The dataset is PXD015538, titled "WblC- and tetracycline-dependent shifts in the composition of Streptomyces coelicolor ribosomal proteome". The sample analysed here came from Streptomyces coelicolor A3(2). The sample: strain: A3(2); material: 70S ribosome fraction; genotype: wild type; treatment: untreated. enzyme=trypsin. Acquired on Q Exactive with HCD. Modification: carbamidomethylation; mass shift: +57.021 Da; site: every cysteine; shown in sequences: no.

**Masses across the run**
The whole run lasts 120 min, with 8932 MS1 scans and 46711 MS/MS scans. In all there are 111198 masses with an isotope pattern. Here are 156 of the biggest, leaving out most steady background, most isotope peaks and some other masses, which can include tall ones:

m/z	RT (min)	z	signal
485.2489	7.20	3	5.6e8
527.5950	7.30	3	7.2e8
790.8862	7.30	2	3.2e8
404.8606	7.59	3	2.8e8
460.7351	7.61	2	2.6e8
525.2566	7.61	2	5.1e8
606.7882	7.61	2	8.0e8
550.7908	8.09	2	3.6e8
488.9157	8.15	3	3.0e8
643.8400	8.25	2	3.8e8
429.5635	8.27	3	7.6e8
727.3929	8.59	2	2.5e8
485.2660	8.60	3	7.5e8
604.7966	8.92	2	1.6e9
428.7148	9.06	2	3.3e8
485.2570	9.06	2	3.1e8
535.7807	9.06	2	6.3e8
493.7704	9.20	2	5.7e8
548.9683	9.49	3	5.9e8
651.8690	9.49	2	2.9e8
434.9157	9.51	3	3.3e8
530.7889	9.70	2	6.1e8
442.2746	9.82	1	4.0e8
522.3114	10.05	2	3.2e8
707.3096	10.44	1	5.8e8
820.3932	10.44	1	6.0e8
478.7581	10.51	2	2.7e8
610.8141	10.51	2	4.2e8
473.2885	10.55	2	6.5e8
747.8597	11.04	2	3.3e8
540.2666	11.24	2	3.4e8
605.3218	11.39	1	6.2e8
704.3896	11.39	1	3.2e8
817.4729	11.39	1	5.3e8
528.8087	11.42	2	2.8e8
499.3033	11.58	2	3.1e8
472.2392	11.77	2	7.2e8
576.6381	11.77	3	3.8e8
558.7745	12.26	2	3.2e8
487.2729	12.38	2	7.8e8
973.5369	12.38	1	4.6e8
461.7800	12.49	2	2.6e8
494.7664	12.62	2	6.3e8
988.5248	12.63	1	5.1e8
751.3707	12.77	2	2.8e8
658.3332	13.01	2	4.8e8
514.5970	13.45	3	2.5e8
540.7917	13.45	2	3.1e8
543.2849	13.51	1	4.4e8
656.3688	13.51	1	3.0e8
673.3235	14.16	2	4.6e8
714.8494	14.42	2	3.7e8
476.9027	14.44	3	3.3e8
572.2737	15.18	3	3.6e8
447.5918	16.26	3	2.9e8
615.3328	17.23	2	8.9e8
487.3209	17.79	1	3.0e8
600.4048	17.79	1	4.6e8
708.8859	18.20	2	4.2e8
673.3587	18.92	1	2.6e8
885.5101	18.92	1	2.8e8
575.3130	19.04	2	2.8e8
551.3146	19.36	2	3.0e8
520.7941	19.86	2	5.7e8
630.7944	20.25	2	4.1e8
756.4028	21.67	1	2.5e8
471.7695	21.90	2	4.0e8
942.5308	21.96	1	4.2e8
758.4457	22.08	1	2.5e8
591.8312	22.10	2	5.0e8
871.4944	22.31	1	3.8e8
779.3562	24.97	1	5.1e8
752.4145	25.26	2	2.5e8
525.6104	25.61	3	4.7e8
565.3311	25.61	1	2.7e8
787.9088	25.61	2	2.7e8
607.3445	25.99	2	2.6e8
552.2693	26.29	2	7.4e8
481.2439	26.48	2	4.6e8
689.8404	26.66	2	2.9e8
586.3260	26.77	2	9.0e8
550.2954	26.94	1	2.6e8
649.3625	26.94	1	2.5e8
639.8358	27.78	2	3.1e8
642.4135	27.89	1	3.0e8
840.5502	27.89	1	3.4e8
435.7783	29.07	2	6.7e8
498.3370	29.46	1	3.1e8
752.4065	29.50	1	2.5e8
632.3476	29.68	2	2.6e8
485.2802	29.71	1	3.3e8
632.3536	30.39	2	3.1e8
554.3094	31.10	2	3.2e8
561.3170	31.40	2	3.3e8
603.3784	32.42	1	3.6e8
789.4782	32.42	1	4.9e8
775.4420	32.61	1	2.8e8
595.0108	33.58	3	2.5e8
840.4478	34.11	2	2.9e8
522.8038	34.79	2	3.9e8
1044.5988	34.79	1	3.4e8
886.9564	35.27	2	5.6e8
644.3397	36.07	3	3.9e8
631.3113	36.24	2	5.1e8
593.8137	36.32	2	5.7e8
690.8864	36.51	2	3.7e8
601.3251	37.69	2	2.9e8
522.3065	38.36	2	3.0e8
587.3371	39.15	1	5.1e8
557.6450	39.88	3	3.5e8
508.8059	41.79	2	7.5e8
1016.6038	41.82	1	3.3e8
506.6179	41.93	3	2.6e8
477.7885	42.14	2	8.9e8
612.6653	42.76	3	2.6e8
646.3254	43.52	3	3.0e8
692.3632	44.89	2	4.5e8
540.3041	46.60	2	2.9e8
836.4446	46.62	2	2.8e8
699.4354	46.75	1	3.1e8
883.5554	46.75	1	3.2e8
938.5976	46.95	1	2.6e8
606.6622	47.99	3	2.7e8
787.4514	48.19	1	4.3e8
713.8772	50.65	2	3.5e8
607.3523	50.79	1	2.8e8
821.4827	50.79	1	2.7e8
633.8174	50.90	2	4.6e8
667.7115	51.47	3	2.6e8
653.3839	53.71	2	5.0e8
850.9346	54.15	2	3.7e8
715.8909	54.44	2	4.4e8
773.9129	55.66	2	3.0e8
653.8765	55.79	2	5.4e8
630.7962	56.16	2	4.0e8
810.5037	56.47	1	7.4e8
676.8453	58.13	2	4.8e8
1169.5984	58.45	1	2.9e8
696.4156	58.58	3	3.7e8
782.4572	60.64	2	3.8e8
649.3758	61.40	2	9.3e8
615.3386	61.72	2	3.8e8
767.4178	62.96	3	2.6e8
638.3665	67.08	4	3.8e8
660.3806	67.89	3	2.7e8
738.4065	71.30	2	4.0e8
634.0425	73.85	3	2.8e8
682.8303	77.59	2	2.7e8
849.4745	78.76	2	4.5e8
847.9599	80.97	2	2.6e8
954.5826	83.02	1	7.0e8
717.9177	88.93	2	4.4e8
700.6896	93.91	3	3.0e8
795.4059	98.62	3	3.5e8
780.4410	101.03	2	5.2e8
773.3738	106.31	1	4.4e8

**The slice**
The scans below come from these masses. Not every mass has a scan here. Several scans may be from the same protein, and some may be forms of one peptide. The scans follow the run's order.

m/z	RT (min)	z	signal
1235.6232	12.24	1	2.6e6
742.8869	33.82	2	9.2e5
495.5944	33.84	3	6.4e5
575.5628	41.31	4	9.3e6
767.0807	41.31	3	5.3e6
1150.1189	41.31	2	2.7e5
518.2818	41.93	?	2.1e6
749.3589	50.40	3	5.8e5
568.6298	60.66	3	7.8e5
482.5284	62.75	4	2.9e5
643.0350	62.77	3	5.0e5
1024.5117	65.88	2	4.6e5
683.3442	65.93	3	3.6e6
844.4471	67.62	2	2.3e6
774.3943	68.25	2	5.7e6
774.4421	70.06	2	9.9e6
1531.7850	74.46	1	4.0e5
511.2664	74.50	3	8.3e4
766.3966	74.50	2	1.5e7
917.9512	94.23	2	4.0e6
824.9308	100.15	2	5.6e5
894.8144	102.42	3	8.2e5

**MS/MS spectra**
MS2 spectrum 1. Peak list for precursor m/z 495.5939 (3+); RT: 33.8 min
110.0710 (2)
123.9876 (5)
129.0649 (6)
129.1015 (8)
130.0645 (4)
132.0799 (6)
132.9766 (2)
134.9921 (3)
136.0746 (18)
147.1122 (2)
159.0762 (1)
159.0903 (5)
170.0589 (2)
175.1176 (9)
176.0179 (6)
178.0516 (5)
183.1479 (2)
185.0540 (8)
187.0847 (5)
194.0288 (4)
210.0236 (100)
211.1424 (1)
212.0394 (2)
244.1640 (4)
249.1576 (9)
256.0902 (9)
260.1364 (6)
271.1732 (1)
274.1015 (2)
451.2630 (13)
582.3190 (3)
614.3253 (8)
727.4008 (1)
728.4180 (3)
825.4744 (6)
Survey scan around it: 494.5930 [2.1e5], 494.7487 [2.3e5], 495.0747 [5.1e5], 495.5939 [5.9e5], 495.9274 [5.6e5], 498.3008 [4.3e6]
Possible identities:
#1 TWDSAVPLKNEPK (0.90)
Assignments:
110.0710 (2) "?"
123.9876 (5) "?"
129.0649 (6) "?"
129.1015 (8) "y_1-H2O"
130.0645 (4) "?"
132.0799 (6) "?"
132.9766 (2) "?"
134.9921 (3) "?"
136.0746 (18) "?"
147.1122 (2) "y_1"
159.0762 (1) "?"
159.0903 (5) "imm W"
170.0589 (2) "?"
175.1176 (9) "?"
176.0179 (6) "?"
178.0516 (5) "?"
183.1479 (2) "?"
185.0540 (8) "?"
187.0847 (5) "?"
194.0288 (4) "?"
210.0236 (100) "?"
211.1424 (1) "?"
212.0394 (2) "?"
244.1640 (4) "y_2"
249.1576 (9) "?"
256.0902 (9) "?"
260.1364 (6) "a_2"
271.1732 (1) "?"
274.1015 (2) "?"
451.2630 (13) "?"
582.3190 (3) "?"
614.3253 (8) "?"
727.4008 (1) "?"
728.4180 (3) "y_6"
825.4744 (6) "y_7"

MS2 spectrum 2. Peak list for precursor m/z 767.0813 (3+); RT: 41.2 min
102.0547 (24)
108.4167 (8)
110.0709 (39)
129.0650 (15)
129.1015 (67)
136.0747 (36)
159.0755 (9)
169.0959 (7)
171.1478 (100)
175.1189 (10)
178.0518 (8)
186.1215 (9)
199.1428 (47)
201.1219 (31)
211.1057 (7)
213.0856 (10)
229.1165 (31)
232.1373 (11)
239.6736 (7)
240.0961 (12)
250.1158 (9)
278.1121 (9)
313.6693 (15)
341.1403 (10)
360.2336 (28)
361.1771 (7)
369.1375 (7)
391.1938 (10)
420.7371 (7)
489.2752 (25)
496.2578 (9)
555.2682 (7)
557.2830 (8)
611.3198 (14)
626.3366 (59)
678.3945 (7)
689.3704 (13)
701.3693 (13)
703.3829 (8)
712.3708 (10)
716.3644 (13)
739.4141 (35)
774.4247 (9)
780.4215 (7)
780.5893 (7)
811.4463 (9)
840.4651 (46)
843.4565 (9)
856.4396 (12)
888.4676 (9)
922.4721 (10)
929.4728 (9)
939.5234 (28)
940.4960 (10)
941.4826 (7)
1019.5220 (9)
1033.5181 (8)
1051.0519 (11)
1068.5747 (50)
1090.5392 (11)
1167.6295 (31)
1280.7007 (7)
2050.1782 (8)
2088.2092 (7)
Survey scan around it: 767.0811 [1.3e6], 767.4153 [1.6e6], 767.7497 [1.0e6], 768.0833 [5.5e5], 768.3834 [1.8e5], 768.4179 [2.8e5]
Possible identities:
#1 VVEQTGKNYLVEVTLHEGRK (0.99)
Assignments:
102.0547 (24) "imm E"
108.4167 (8) "?"
110.0709 (39) "imm H"
129.0650 (15) "?"
129.1015 (67) "y_1-H2O"
136.0747 (36) "imm Y"
159.0755 (9) "TG internal"
169.0959 (7) "?"
171.1478 (100) "a_2"
175.1189 (10) "?"
178.0518 (8) "?"
186.1215 (9) "GK internal"
199.1428 (47) "b_2"
201.1219 (31) "VT internal"
211.1057 (7) "VE-H2O internal"
213.0856 (10) "?"
229.1165 (31) "VE internal"
232.1373 (11) "?"
239.6736 (7) "?"
240.0961 (12) "?"
250.1158 (9) "NY-CO internal"
278.1121 (9) "NY internal"
313.6693 (15) "y_5^2+"
341.1403 (10) "?"
360.2336 (28) "y_3"
361.1771 (7) "?"
369.1375 (7) "?"
391.1938 (10) "NYL internal"
420.7371 (7) "y_7^2+"
489.2752 (25) "y_4"
496.2578 (9) "?"
555.2682 (7) "?"
557.2830 (8) "b_5"
611.3198 (14) "?"
626.3366 (59) "y_5"
678.3945 (7) "?"
689.3704 (13) "?"
701.3693 (13) "?"
703.3829 (8) "?"
712.3708 (10) "?"
716.3644 (13) "?"
739.4141 (35) "y_6"
774.4247 (9) "?"
780.4215 (7) "?"
780.5893 (7) "?"
811.4463 (9) "?"
840.4651 (46) "y_7"
843.4565 (9) "y_14^2+"
856.4396 (12) "b_8"
888.4676 (9) "?"
922.4721 (10) "?"
929.4728 (9) "?"
939.5234 (28) "y_8"
940.4960 (10) "?"
941.4826 (7) "?"
1019.5220 (9) "b_9"
1033.5181 (8) "?"
1051.0519 (11) "y_18^2+"
1068.5747 (50) "y_9"
1090.5392 (11) "?"
1167.6295 (31) "y_10"
1280.7007 (7) "y_11"
2050.1782 (8) "?"
2088.2092 (7) "?"

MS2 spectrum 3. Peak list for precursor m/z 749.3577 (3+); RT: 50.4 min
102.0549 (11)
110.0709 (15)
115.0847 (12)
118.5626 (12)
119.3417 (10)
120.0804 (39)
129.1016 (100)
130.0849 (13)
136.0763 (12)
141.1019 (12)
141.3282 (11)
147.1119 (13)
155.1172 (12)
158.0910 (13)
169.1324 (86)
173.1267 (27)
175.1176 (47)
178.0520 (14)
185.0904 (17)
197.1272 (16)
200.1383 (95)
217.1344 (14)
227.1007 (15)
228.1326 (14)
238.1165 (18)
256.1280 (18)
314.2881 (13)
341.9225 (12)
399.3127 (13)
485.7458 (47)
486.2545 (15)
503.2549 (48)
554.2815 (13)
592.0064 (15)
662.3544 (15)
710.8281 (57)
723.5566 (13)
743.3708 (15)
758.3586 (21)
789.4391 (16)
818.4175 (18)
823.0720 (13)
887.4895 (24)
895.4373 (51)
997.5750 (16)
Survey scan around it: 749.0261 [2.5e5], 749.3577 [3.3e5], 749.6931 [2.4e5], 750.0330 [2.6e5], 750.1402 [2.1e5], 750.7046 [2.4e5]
Possible identities: not identified

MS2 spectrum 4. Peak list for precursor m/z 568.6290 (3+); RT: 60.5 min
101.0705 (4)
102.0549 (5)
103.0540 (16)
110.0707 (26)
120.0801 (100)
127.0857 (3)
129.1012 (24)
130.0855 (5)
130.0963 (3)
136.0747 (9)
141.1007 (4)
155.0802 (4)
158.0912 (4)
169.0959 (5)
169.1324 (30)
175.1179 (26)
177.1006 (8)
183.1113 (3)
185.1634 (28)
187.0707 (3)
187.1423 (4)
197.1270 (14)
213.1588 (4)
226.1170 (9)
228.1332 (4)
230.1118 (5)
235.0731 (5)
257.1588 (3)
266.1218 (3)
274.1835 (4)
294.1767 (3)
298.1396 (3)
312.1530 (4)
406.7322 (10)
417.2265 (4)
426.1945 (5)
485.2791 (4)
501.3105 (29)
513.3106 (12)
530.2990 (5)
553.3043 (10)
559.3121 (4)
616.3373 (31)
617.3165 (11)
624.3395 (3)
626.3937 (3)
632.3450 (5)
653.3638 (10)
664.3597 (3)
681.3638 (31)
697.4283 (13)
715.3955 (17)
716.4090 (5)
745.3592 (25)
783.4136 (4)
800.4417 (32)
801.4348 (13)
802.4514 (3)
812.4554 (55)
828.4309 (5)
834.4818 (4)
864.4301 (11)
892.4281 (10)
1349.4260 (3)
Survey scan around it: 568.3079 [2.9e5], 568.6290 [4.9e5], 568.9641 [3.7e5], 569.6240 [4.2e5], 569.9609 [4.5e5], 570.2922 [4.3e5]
Possible identities:
#1 RM(+15.99)LAEAGFPVDNLVR (0.99)
Assignments:
101.0705 (4) "?"
102.0549 (5) "imm E"
103.0540 (16) "?"
110.0707 (26) "?"
120.0801 (100) "imm F"
127.0857 (3) "?"
129.1012 (24) "?"
130.0855 (5) "?"
130.0963 (3) "?"
136.0747 (9) "?"
141.1007 (4) "?"
155.0802 (4) "?"
158.0912 (4) "y_1-NH3"
169.0959 (5) "?"
169.1324 (30) "PV-CO internal"
175.1179 (26) "y_1"
177.1006 (8) "?"
183.1113 (3) "?"
185.1634 (28) "LV-CO internal"
187.0707 (3) "?"
187.1423 (4) "?"
197.1270 (14) "PV internal"
213.1588 (4) "LV internal"
226.1170 (9) "?"
228.1332 (4) "NL internal"
230.1118 (5) "?"
235.0731 (5) "?"
257.1588 (3) "y_2-NH3"
266.1218 (3) "?"
274.1835 (4) "y_2"
294.1767 (3) "?"
298.1396 (3) "?"
312.1530 (4) "PVD internal"
406.7322 (10) "y_7^2+"
417.2265 (4) "b_3"
426.1945 (5) "PVDN internal"
485.2791 (4) "?"
501.3105 (29) "y_4"
513.3106 (12) "?"
530.2990 (5) "?"
553.3043 (10) "b_5-CH4SO"
559.3121 (4) "?"
616.3373 (31) "y_5"
617.3165 (11) "?"
624.3395 (3) "b_6-CH4SO"
626.3937 (3) "?"
632.3450 (5) "?"
653.3638 (10) "?"
664.3597 (3) "?"
681.3638 (31) "b_7-CH4SO"
697.4283 (13) "?"
715.3955 (17) "?"
716.4090 (5) "?"
745.3592 (25) "b_7"
783.4136 (4) "?"
800.4417 (32) "?"
801.4348 (13) "?"
802.4514 (3) "?"
812.4554 (55) "y_7"
828.4309 (5) "b_8-CH4SO"
834.4818 (4) "?"
864.4301 (11) "a_8"
892.4281 (10) "b_8"
1349.4260 (3) "?"

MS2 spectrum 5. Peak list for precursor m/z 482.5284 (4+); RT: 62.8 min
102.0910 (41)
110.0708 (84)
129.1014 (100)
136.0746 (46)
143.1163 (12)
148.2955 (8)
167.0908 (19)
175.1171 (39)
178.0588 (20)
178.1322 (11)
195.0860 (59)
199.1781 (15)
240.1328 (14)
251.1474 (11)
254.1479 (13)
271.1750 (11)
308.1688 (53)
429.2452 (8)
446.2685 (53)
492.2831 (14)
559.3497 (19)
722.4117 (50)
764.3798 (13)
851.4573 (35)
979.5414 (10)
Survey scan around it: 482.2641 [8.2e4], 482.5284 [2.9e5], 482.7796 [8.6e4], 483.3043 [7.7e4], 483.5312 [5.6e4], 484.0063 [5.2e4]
Possible identities:
#1 LLGHLALTEKEYLGTIR (0.90)
Assignments:
102.0910 (41) "?"
110.0708 (84) "imm H"
129.1014 (100) "?"
136.0746 (46) "imm Y"
143.1163 (12) "?"
148.2955 (8) "?"
167.0908 (19) "GH-CO internal"
175.1171 (39) "y_1"
178.0588 (20) "?"
178.1322 (11) "?"
195.0860 (59) "GH internal"
199.1781 (15) "a_2"
240.1328 (14) "?"
251.1474 (11) "HL internal"
254.1479 (13) "?"
271.1750 (11) "y_2-NH3"
308.1688 (53) "LGH internal"
429.2452 (8) "y_4-NH3"
446.2685 (53) "y_4"
492.2831 (14) "?"
559.3497 (19) "y_5"
722.4117 (50) "y_6"
764.3798 (13) "?"
851.4573 (35) "y_7"
979.5414 (10) "y_8"

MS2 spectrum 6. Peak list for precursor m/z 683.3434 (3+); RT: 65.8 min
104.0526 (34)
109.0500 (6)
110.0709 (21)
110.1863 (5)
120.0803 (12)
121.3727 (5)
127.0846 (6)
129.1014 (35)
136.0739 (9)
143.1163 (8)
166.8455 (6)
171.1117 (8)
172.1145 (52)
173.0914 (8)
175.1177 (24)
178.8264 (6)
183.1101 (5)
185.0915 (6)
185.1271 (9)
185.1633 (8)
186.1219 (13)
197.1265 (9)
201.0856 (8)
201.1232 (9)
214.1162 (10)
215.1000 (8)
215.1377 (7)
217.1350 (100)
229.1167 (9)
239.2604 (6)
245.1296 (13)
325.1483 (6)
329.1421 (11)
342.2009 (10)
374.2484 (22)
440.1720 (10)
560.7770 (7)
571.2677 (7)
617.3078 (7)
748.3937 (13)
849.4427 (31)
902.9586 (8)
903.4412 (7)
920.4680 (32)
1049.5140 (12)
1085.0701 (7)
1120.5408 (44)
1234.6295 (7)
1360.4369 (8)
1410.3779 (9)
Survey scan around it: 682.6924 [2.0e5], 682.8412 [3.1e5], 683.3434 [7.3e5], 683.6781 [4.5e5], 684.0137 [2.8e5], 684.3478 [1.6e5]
Possible identities:
#1 MLENVDLIAEATGTTDRAK (0.90)
Assignments:
104.0526 (34) "imm M"
109.0500 (6) "?"
110.0709 (21) "?"
110.1863 (5) "?"
120.0803 (12) "?"
121.3727 (5) "?"
127.0846 (6) "?"
129.1014 (35) "y_1-H2O"
136.0739 (9) "?"
143.1163 (8) "?"
166.8455 (6) "?"
171.1117 (8) "?"
172.1145 (52) "?"
173.0914 (8) "AT internal"
175.1177 (24) "?"
178.8264 (6) "?"
183.1101 (5) "?"
185.0915 (6) "?"
185.1271 (9) "IA internal"
185.1633 (8) "?"
186.1219 (13) "NV-CO internal"
197.1265 (9) "?"
201.0856 (8) "AE internal"
201.1232 (9) "y_2-NH3"
214.1162 (10) "NV internal"
215.1000 (8) "VD internal"
215.1377 (7) "?"
217.1350 (100) "a_2"
229.1167 (9) "DL internal"
239.2604 (6) "?"
245.1296 (13) "b_2"
325.1483 (6) "?"
329.1421 (11) "NVD internal"
342.2009 (10) "DLI internal"
374.2484 (22) "y_3"
440.1720 (10) "?"
560.7770 (7) "y_11^2+"
571.2677 (7) "?"
617.3078 (7) "?"
748.3937 (13) "y_7"
849.4427 (31) "y_8"
902.9586 (8) "?"
903.4412 (7) "y_9-NH3"
920.4680 (32) "y_9"
1049.5140 (12) "y_10"
1085.0701 (7) "?"
1120.5408 (44) "y_11"
1234.6295 (7) "?"
1360.4369 (8) "?"
1410.3779 (9) "?"

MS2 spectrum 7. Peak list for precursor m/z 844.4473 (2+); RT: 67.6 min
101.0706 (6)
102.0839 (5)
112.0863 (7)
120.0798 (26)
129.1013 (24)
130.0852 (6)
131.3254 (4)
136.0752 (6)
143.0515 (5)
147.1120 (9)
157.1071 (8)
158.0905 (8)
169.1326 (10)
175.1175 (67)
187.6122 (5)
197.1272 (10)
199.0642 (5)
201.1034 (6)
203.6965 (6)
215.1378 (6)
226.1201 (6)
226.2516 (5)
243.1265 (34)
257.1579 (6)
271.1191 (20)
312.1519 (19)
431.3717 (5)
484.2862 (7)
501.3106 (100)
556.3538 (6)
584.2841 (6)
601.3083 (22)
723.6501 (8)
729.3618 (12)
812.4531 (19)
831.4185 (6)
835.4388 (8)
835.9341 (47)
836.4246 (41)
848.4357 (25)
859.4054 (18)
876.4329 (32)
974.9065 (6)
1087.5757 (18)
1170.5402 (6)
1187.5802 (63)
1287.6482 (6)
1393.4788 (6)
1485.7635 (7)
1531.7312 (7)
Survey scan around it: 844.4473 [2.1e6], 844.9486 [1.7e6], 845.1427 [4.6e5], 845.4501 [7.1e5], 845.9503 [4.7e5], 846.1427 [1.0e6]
Compared with scan 4, this peptide measures about 15.99 Da lighter. Shared peaks include that scan's y_1, y_4 and y_7. Moved by the same mass: that scan's b_7 to 729.3618, b_8 to 876.4329.
Possible identities:
#1 RMLAEAGFPVDNLVR (0.90)
Assignments:
101.0706 (6) "?"
102.0839 (5) "?"
112.0863 (7) "imm R-NH3"
120.0798 (26) "imm F"
129.1013 (24) "?"
130.0852 (6) "?"
131.3254 (4) "?"
136.0752 (6) "?"
143.0515 (5) "?"
147.1120 (9) "?"
157.1071 (8) "y_1-H2O"
158.0905 (8) "y_1-NH3"
169.1326 (10) "PV-CO internal"
175.1175 (67) "y_1"
187.6122 (5) "?"
197.1272 (10) "PV internal"
199.0642 (5) "?"
201.1034 (6) "?"
203.6965 (6) "?"
215.1378 (6) "?"
226.1201 (6) "?"
226.2516 (5) "?"
243.1265 (34) "?"
257.1579 (6) "y_2-NH3"
271.1191 (20) "b_2-NH3"
312.1519 (19) "PVD internal"
431.3717 (5) "?"
484.2862 (7) "y_4-NH3"
501.3106 (100) "y_4"
556.3538 (6) "?"
584.2841 (6) "b_5-NH3"
601.3083 (22) "b_5"
723.6501 (8) "?"
729.3618 (12) "b_7"
812.4531 (19) "y_7"
831.4185 (6) "?"
835.4388 (8) "precursor-H2O^2+"
835.9341 (47) "precursor-NH3^2+"
836.4246 (41) "?"
848.4357 (25) "a_8"
859.4054 (18) "b_8-NH3"
876.4329 (32) "b_8"
974.9065 (6) "?"
1087.5757 (18) "y_10"
1170.5402 (6) "b_11-NH3"
1187.5802 (63) "b_11"
1287.6482 (6) "y_12"
1393.4788 (6) "?"
1485.7635 (7) "?"
1531.7312 (7) "?"

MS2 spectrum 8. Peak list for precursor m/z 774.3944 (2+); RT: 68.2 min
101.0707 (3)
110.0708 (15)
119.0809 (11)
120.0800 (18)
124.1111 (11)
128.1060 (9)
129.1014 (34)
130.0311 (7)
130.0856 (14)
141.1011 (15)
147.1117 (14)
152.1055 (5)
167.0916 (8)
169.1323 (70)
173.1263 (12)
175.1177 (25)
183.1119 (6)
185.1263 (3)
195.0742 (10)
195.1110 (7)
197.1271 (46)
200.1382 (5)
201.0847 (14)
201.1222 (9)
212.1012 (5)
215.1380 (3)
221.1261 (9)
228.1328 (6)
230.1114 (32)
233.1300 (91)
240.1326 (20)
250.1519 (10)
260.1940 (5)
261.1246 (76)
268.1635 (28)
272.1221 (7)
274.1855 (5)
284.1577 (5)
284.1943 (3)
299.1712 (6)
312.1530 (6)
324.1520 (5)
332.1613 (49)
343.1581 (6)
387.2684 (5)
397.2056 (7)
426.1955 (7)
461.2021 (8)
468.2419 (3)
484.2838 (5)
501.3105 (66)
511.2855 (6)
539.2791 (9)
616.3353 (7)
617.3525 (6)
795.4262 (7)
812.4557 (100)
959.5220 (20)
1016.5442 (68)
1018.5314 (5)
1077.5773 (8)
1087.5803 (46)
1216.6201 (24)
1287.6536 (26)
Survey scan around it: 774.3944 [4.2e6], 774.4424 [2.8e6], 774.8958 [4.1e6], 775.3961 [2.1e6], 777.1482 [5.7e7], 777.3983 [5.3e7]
Against scan 4, this peptide measures about 156.09 Da lighter. Shared peaks include that scan's y_1, y_2, y_4, y_5 and y_7.
Possible identities:
#1 M(+15.99)LAEAGFPVDNLVR (0.99)
Assignments:
101.0707 (3) "?"
110.0708 (15) "?"
119.0809 (11) "?"
120.0800 (18) "imm F"
124.1111 (11) "?"
128.1060 (9) "?"
129.1014 (34) "?"
130.0311 (7) "?"
130.0856 (14) "?"
141.1011 (15) "?"
147.1117 (14) "?"
152.1055 (5) "?"
167.0916 (8) "?"
169.1323 (70) "?"
173.1263 (12) "?"
175.1177 (25) "y_1"
183.1119 (6) "?"
185.1263 (3) "LA internal"
195.0742 (10) "?"
195.1110 (7) "?"
197.1271 (46) "b_2-CH4SO"
200.1382 (5) "NL-CO internal"
201.0847 (14) "AE internal"
201.1222 (9) "?"
212.1012 (5) "?"
215.1380 (3) "?"
221.1261 (9) "?"
228.1328 (6) "NL internal"
230.1114 (32) "?"
233.1300 (91) "a_2"
240.1326 (20) "?"
250.1519 (10) "?"
260.1940 (5) "?"
261.1246 (76) "b_2"
268.1635 (28) "b_3-CH4SO"
272.1221 (7) "AEA internal"
274.1855 (5) "y_2"
284.1577 (5) "?"
284.1943 (3) "?"
299.1712 (6) "?"
312.1530 (6) "PVD internal"
324.1520 (5) "?"
332.1613 (49) "b_3"
343.1581 (6) "DNL internal"
387.2684 (5) "y_3"
397.2056 (7) "b_4-CH4SO"
426.1955 (7) "PVDN internal"
461.2021 (8) "b_4"
468.2419 (3) "b_5-CH4SO"
484.2838 (5) "y_4-NH3"
501.3105 (66) "y_4"
511.2855 (6) "?"
539.2791 (9) "PVDNL internal"
616.3353 (7) "y_5"
617.3525 (6) "?"
795.4262 (7) "y_7-NH3"
812.4557 (100) "y_7"
959.5220 (20) "y_8"
1016.5442 (68) "y_9"
1018.5314 (5) "?"
1077.5773 (8) "?"
1087.5803 (46) "y_10"
1216.6201 (24) "y_11"
1287.6536 (26) "y_12"

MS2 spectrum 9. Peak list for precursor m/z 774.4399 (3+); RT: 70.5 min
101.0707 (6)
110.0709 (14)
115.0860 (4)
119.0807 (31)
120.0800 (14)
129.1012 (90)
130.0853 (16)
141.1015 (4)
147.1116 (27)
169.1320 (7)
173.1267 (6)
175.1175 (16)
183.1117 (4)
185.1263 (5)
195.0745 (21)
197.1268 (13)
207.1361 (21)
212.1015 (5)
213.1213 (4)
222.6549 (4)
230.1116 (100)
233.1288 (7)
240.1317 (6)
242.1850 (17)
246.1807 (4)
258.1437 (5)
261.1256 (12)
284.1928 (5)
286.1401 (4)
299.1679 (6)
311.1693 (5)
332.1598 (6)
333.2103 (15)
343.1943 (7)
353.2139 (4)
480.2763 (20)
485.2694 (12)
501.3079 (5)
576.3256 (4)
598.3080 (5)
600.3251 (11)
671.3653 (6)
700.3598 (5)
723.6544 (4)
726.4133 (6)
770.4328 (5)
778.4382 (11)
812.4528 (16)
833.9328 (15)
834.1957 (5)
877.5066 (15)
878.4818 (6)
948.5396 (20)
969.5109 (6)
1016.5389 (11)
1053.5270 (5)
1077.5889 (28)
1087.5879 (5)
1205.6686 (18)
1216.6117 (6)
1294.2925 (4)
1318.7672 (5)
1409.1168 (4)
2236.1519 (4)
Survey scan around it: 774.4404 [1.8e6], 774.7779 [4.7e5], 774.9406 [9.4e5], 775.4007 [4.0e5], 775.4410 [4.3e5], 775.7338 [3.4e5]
Compared with scan 7, this peptide measures about 633.42 Da heavier. The peaks in common include scan 7's y_1, y_4, y_7 and y_10.
Possible identities:
#1 KHIVRRMLAEAGFPVDNLVR (0.90)
Assignments:
101.0707 (6) "?"
110.0709 (14) "imm H"
115.0860 (4) "?"
119.0807 (31) "?"
120.0800 (14) "imm F"
129.1012 (90) "?"
130.0853 (16) "?"
141.1015 (4) "?"
147.1116 (27) "?"
169.1320 (7) "?"
173.1267 (6) "?"
175.1175 (16) "y_1"
183.1117 (4) "?"
185.1263 (5) "?"
195.0745 (21) "?"
197.1268 (13) "?"
207.1361 (21) "?"
212.1015 (5) "?"
213.1213 (4) "?"
222.6549 (4) "?"
230.1116 (100) "?"
233.1288 (7) "?"
240.1317 (6) "?"
242.1850 (17) "?"
246.1807 (4) "?"
258.1437 (5) "?"
261.1256 (12) "?"
284.1928 (5) "?"
286.1401 (4) "?"
299.1679 (6) "?"
311.1693 (5) "?"
332.1598 (6) "?"
333.2103 (15) "?"
343.1943 (7) "?"
353.2139 (4) "?"
480.2763 (20) "?"
485.2694 (12) "?"
501.3079 (5) "y_4"
576.3256 (4) "?"
598.3080 (5) "?"
600.3251 (11) "?"
671.3653 (6) "?"
700.3598 (5) "?"
723.6544 (4) "?"
726.4133 (6) "?"
770.4328 (5) "?"
778.4382 (11) "?"
812.4528 (16) "y_7"
833.9328 (15) "?"
834.1957 (5) "?"
877.5066 (15) "?"
878.4818 (6) "?"
948.5396 (20) "?"
969.5109 (6) "?"
1016.5389 (11) "y_9"
1053.5270 (5) "?"
1077.5889 (28) "?"
1087.5879 (5) "y_10"
1205.6686 (18) "?"
1216.6117 (6) "y_11"
1294.2925 (4) "?"
1318.7672 (5) "?"
1409.1168 (4) "?"
2236.1519 (4) "?"
Further peaks fit a co-eluting peptide: TQIKEAVQAVFSVK (2+), giving y_1 147.1116, b_2 230.1116, y_2 246.1807, y_3 333.2103, b_3 343.1943, y_4 480.2763, b_5 600.3251, b_6 671.3653, b_7 770.4328, y_7 778.4382, y_8 877.5066, y_9 948.5396, y_11 1205.6686

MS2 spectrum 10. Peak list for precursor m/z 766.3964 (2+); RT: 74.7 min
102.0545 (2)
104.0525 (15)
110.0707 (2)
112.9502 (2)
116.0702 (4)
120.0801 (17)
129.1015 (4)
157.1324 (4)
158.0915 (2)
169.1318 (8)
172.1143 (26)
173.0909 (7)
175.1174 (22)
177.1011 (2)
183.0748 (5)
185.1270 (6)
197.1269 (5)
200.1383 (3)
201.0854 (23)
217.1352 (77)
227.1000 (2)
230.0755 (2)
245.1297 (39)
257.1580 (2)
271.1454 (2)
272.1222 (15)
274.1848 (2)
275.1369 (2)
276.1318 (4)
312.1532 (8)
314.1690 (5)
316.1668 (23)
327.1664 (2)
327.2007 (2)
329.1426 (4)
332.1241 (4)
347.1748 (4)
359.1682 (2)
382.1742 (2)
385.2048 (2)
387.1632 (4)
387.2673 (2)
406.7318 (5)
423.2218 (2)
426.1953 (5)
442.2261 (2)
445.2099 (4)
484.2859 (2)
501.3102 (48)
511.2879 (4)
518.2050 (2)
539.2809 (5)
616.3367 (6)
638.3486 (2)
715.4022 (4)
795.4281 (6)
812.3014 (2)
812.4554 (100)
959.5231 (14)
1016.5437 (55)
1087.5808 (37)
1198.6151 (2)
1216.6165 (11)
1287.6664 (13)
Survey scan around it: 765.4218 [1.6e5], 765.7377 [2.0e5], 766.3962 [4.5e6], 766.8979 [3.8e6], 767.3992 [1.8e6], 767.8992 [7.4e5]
Relative to scan 8, the neutral mass is about 16.00 Da lighter. Recurring here: scan 8's y_4, y_5, y_7, y_8, y_9, y_10, y_11 and y_12. Shifted by that mass: that scan's b_2 to 245.1297, b_3 to 316.1668, b_4 to 445.2099.
Possible identities:
#1 MLAEAGFPVDNLVR (0.99)
Assignments:
102.0545 (2) "imm E"
104.0525 (15) "imm M"
110.0707 (2) "?"
112.9502 (2) "?"
116.0702 (4) "?"
120.0801 (17) "imm F"
129.1015 (4) "?"
157.1324 (4) "LA-CO internal"
158.0915 (2) "y_1-NH3"
169.1318 (8) "PV-CO internal"
172.1143 (26) "?"
173.0909 (7) "AE-CO internal"
175.1174 (22) "y_1"
177.1011 (2) "?"
183.0748 (5) "AE-H2O internal"
185.1270 (6) "LA internal"
197.1269 (5) "PV internal"
200.1383 (3) "?"
201.0854 (23) "AE internal"
217.1352 (77) "a_2"
227.1000 (2) "?"
230.0755 (2) "DN internal"
245.1297 (39) "b_2"
257.1580 (2) "y_2-NH3"
271.1454 (2) "?"
272.1222 (15) "AEA internal"
274.1848 (2) "y_2"
275.1369 (2) "?"
276.1318 (4) "AGF internal"
312.1532 (8) "PVD internal"
314.1690 (5) "LAE internal"
316.1668 (23) "b_3"
327.1664 (2) "?"
327.2007 (2) "NLV internal"
329.1426 (4) "VDN internal"
332.1241 (4) "?"
347.1748 (4) "?"
359.1682 (2) "?"
382.1742 (2) "?"
385.2048 (2) "LAEA internal"
387.1632 (4) "?"
387.2673 (2) "y_3"
406.7318 (5) "y_7^2+"
423.2218 (2) "?"
426.1953 (5) "PVDN internal"
442.2261 (2) "VDNL internal"
445.2099 (4) "b_4"
484.2859 (2) "y_4-NH3"
501.3102 (48) "y_4"
511.2879 (4) "?"
518.2050 (2) "?"
539.2809 (5) "PVDNL internal"
616.3367 (6) "y_5"
638.3486 (2) "PVDNLV internal"
715.4022 (4) "y_6"
795.4281 (6) "y_7-NH3"
812.3014 (2) "?"
812.4554 (100) "y_7"
959.5231 (14) "y_8"
1016.5437 (55) "y_9"
1087.5808 (37) "y_10"
1198.6151 (2) "y_11-H2O"
1216.6165 (11) "y_11"
1287.6664 (13) "y_12"

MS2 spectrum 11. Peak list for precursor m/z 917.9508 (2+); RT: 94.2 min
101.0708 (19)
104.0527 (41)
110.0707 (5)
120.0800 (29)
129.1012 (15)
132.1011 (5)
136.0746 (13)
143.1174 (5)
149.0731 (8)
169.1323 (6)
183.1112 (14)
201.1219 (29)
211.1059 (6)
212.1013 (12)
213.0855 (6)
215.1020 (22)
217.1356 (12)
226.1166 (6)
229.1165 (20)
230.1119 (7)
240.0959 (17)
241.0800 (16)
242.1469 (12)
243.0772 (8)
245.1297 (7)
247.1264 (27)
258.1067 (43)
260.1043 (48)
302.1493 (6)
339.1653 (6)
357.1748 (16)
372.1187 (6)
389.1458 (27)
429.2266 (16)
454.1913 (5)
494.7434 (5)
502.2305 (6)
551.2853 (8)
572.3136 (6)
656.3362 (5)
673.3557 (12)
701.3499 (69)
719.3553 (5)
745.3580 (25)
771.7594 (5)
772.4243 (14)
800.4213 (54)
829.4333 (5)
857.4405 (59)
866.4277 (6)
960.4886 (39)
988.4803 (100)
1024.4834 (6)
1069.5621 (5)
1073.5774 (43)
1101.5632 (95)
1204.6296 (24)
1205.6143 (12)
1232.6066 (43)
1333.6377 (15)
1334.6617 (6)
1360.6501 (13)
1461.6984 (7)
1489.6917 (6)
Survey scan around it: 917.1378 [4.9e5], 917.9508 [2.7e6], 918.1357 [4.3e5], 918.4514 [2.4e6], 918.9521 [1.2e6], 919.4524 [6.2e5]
Possible identities:
#1 RLSNTEVGMLMQEVDL (0.99)
Assignments:
101.0708 (19) "imm Q"
104.0527 (41) "imm M"
110.0707 (5) "?"
120.0800 (29) "?"
129.1012 (15) "?"
132.1011 (5) "y_1"
136.0746 (13) "?"
143.1174 (5) "?"
149.0731 (8) "?"
169.1323 (6) "?"
183.1112 (14) "LS-H2O internal"
201.1219 (29) "LS internal"
211.1059 (6) "?"
212.1013 (12) "?"
213.0855 (6) "?"
215.1020 (22) "VD internal"
217.1356 (12) "ML-CO internal"
226.1166 (6) "?"
229.1165 (20) "y_2-H2O"
230.1119 (7) "QE-CO internal"
240.0959 (17) "QE-H2O internal"
241.0800 (16) "?"
242.1469 (12) "?"
243.0772 (8) "?"
245.1297 (7) "ML internal"
247.1264 (27) "y_2"
258.1067 (43) "QE internal"
260.1043 (48) "MQ internal"
302.1493 (6) "GML internal"
339.1653 (6) "QEV-H2O internal"
357.1748 (16) "QEV internal"
372.1187 (6) "?"
389.1458 (27) "MQE internal"
429.2266 (16) "b_8^2+"
454.1913 (5) "?"
494.7434 (5) "b_9^2+"
502.2305 (6) "LMQE internal"
551.2853 (8) "b_10^2+"
572.3136 (6) "b_5"
656.3362 (5) "?"
673.3557 (12) "a_6"
701.3499 (69) "b_6"
719.3553 (5) "?"
745.3580 (25) "b_13^2+"
771.7594 (5) "?"
772.4243 (14) "a_7"
800.4213 (54) "b_7"
829.4333 (5) "?"
857.4405 (59) "b_8"
866.4277 (6) "?"
960.4886 (39) "a_9"
988.4803 (100) "b_9"
1024.4834 (6) "?"
1069.5621 (5) "?"
1073.5774 (43) "?"
1101.5632 (95) "b_10"
1204.6296 (24) "?"
1205.6143 (12) "?"
1232.6066 (43) "b_11"
1333.6377 (15) "?"
1334.6617 (6) "?"
1360.6501 (13) "b_12"
1461.6984 (7) "a_13"
1489.6917 (6) "b_13"

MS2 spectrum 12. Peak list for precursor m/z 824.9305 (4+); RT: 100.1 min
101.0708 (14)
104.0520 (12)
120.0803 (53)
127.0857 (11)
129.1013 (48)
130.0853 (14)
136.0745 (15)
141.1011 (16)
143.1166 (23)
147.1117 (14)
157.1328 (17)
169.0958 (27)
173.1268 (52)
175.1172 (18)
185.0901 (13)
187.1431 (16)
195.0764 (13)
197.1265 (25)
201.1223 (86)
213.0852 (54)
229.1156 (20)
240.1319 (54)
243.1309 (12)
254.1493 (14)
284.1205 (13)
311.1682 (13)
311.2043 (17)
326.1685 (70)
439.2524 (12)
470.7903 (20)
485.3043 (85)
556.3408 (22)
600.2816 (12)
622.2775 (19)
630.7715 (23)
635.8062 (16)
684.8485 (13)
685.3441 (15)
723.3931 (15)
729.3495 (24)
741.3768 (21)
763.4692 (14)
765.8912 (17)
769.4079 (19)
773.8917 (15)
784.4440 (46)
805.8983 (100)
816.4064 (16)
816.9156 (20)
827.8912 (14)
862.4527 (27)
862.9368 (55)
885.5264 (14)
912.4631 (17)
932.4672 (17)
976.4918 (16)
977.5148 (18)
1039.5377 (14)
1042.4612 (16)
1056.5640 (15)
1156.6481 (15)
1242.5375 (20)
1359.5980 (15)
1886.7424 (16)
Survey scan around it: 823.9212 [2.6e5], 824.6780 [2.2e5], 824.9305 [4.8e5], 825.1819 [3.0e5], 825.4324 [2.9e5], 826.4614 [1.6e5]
Possible identities:
#1 DIGTRGEPSMDTVASLAPDLIVATTDLAPAAVK picked at isotope +1 (0.90)
Assignments:
101.0708 (14) "?"
104.0520 (12) "imm M"
120.0803 (53) "?"
127.0857 (11) "?"
129.1013 (48) "y_1-H2O"
130.0853 (14) "y_1-NH3"
136.0745 (15) "?"
141.1011 (16) "?"
143.1166 (23) "?"
147.1117 (14) "y_1"
157.1328 (17) "?"
169.0958 (27) "?"
173.1268 (52) "?"
175.1172 (18) "?"
185.0901 (13) "?"
187.1431 (16) "?"
195.0764 (13) "?"
197.1265 (25) "?"
201.1223 (86) "a_2"
213.0852 (54) "?"
229.1156 (20) "b_2"
240.1319 (54) "APA internal"
243.1309 (12) "?"
254.1493 (14) "?"
284.1205 (13) "GEP internal"
311.1682 (13) "APAA internal"
311.2043 (17) "?"
326.1685 (70) "PDL internal"
439.2524 (12) "PDLI internal"
470.7903 (20) "?"
485.3043 (85) "y_5"
556.3408 (22) "y_6"
600.2816 (12) "?"
622.2775 (19) "?"
630.7715 (23) "b_12^2+"
635.8062 (16) "?"
684.8485 (13) "?"
685.3441 (15) "?"
723.3931 (15) "?"
729.3495 (24) "b_7"
741.3768 (21) "?"
763.4692 (14) "?"
765.8912 (17) "?"
769.4079 (19) "?"
773.8917 (15) "?"
784.4440 (46) "y_8"
805.8983 (100) "?"
816.4064 (16) "?"
816.9156 (20) "?"
827.8912 (14) "?"
862.4527 (27) "?"
862.9368 (55) "?"
885.5264 (14) "?"
912.4631 (17) "?"
932.4672 (17) "?"
976.4918 (16) "?"
977.5148 (18) "?"
1039.5377 (14) "?"
1042.4612 (16) "?"
1056.5640 (15) "?"
1156.6481 (15) "y_12"
1242.5375 (20) "b_12-H2O"
1359.5980 (15) "b_13"
1886.7424 (16) "?"

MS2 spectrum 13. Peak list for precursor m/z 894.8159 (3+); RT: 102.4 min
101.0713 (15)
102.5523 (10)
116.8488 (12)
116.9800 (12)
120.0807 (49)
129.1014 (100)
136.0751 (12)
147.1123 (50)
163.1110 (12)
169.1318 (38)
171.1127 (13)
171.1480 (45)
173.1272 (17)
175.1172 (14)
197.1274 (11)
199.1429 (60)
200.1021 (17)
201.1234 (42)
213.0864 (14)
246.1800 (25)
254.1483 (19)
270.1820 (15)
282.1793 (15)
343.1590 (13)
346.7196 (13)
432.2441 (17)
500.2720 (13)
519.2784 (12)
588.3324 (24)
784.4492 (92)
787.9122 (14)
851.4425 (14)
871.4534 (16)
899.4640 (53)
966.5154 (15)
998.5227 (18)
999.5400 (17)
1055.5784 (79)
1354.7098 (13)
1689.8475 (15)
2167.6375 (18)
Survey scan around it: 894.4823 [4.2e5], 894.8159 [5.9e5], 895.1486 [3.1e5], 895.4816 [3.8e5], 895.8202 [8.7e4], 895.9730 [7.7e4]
Possible identities:
#1 VVATEWNVVESLVSLGVDPVGVADVK picked at isotope +1 (0.90)
Assignments:
101.0713 (15) "?"
102.5523 (10) "?"
116.8488 (12) "?"
116.9800 (12) "?"
120.0807 (49) "?"
129.1014 (100) "y_1-H2O"
136.0751 (12) "?"
147.1123 (50) "y_1"
163.1110 (12) "?"
169.1318 (38) "PV-CO internal"
171.1127 (13) "VA internal"
171.1480 (45) "a_2"
173.1272 (17) "SL-CO internal"
175.1172 (14) "?"
197.1274 (11) "PV internal"
199.1429 (60) "b_2"
200.1021 (17) "?"
201.1234 (42) "SL internal"
213.0864 (14) "DP internal"
246.1800 (25) "y_2"
254.1483 (19) "PVG internal"
270.1820 (15) "b_3"
282.1793 (15) "?"
343.1590 (13) "GVAD internal"
346.7196 (13) "?"
432.2441 (17) "y_4"
500.2720 (13) "b_5"
519.2784 (12) "y_11-H2O^2+"
588.3324 (24) "y_6"
784.4492 (92) "y_8"
787.9122 (14) "?"
851.4425 (14) "?"
871.4534 (16) "?"
899.4640 (53) "b_8"
966.5154 (15) "?"
998.5227 (18) "b_9"
999.5400 (17) "?"
1055.5784 (79) "y_11"
1354.7098 (13) "?"
1689.8475 (15) "?"
2167.6375 (18) "?"

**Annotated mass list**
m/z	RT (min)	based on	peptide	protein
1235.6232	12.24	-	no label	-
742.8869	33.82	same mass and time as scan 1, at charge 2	TWDSAVPLKNEPK	Possible binding-protein-dependent transport lipoprotein (Q9L178)
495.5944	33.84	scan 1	TWDSAVPLKNEPK	Possible binding-protein-dependent transport lipoprotein (Q9L178)
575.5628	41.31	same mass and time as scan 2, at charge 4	VVEQTGKNYLVEVTLHEGRK	Pseudouridine synthase (Q9S232)
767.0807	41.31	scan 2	VVEQTGKNYLVEVTLHEGRK	Pseudouridine synthase (Q9S232)
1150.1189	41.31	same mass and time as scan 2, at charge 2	VVEQTGKNYLVEVTLHEGRK	Pseudouridine synthase (Q9S232)
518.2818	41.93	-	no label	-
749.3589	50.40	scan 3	no label	-
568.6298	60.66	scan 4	RM(+15.99)LAEAGFPVDNLVR	Pseudouridine synthase (Q9S232)
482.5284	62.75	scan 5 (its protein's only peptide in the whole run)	LLGHLALTEKEYLGTIR	truB (rests on one peptide)
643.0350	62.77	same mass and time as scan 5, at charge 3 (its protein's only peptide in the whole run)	LLGHLALTEKEYLGTIR	truB (rests on one peptide)
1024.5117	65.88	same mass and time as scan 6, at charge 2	MLENVDLIAEATGTTDRAK	Possible binding-protein-dependent transport lipoprotein (Q9L178)
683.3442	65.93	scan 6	MLENVDLIAEATGTTDRAK	Possible binding-protein-dependent transport lipoprotein (Q9L178)
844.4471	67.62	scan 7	RMLAEAGFPVDNLVR	Pseudouridine synthase (Q9S232)
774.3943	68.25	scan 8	M(+15.99)LAEAGFPVDNLVR	Pseudouridine synthase (Q9S232)
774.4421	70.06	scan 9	KHIVRRMLAEAGFPVDNLVR	Pseudouridine synthase (Q9S232)
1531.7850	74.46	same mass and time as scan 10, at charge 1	MLAEAGFPVDNLVR	Pseudouridine synthase (Q9S232)
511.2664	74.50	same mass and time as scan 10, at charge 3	MLAEAGFPVDNLVR	Pseudouridine synthase (Q9S232)
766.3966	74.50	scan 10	MLAEAGFPVDNLVR	Pseudouridine synthase (Q9S232)
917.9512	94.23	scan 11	RLSNTEVGMLMQEVDL	Pseudouridine synthase (Q9S232)
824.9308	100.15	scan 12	DIGTRGEPSMDTVASLAPDLIVATTDLAPAAVK picked at isotope +1	Possible binding-protein-dependent transport lipoprotein (Q9L178)
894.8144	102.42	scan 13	VVATEWNVVESLVSLGVDPVGVADVK picked at isotope +1	Possible binding-protein-dependent transport lipoprotein (Q9L178)

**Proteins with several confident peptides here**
- Scans 1, 6, 12 and 13: 4 peptides of Possible binding-protein-dependent transport lipoprotein (SCO7399, Q9L178). These scans cover residues 58-83, 87-132 and 155-173 of its 327 residues.
- Scans 2, 4, 7, 8, 9, 10 and 11: 5 peptides of Pseudouridine synthase (SCO1768, Q9S232). These scans cover residues 300-338 and 356-371 of its 371 residues.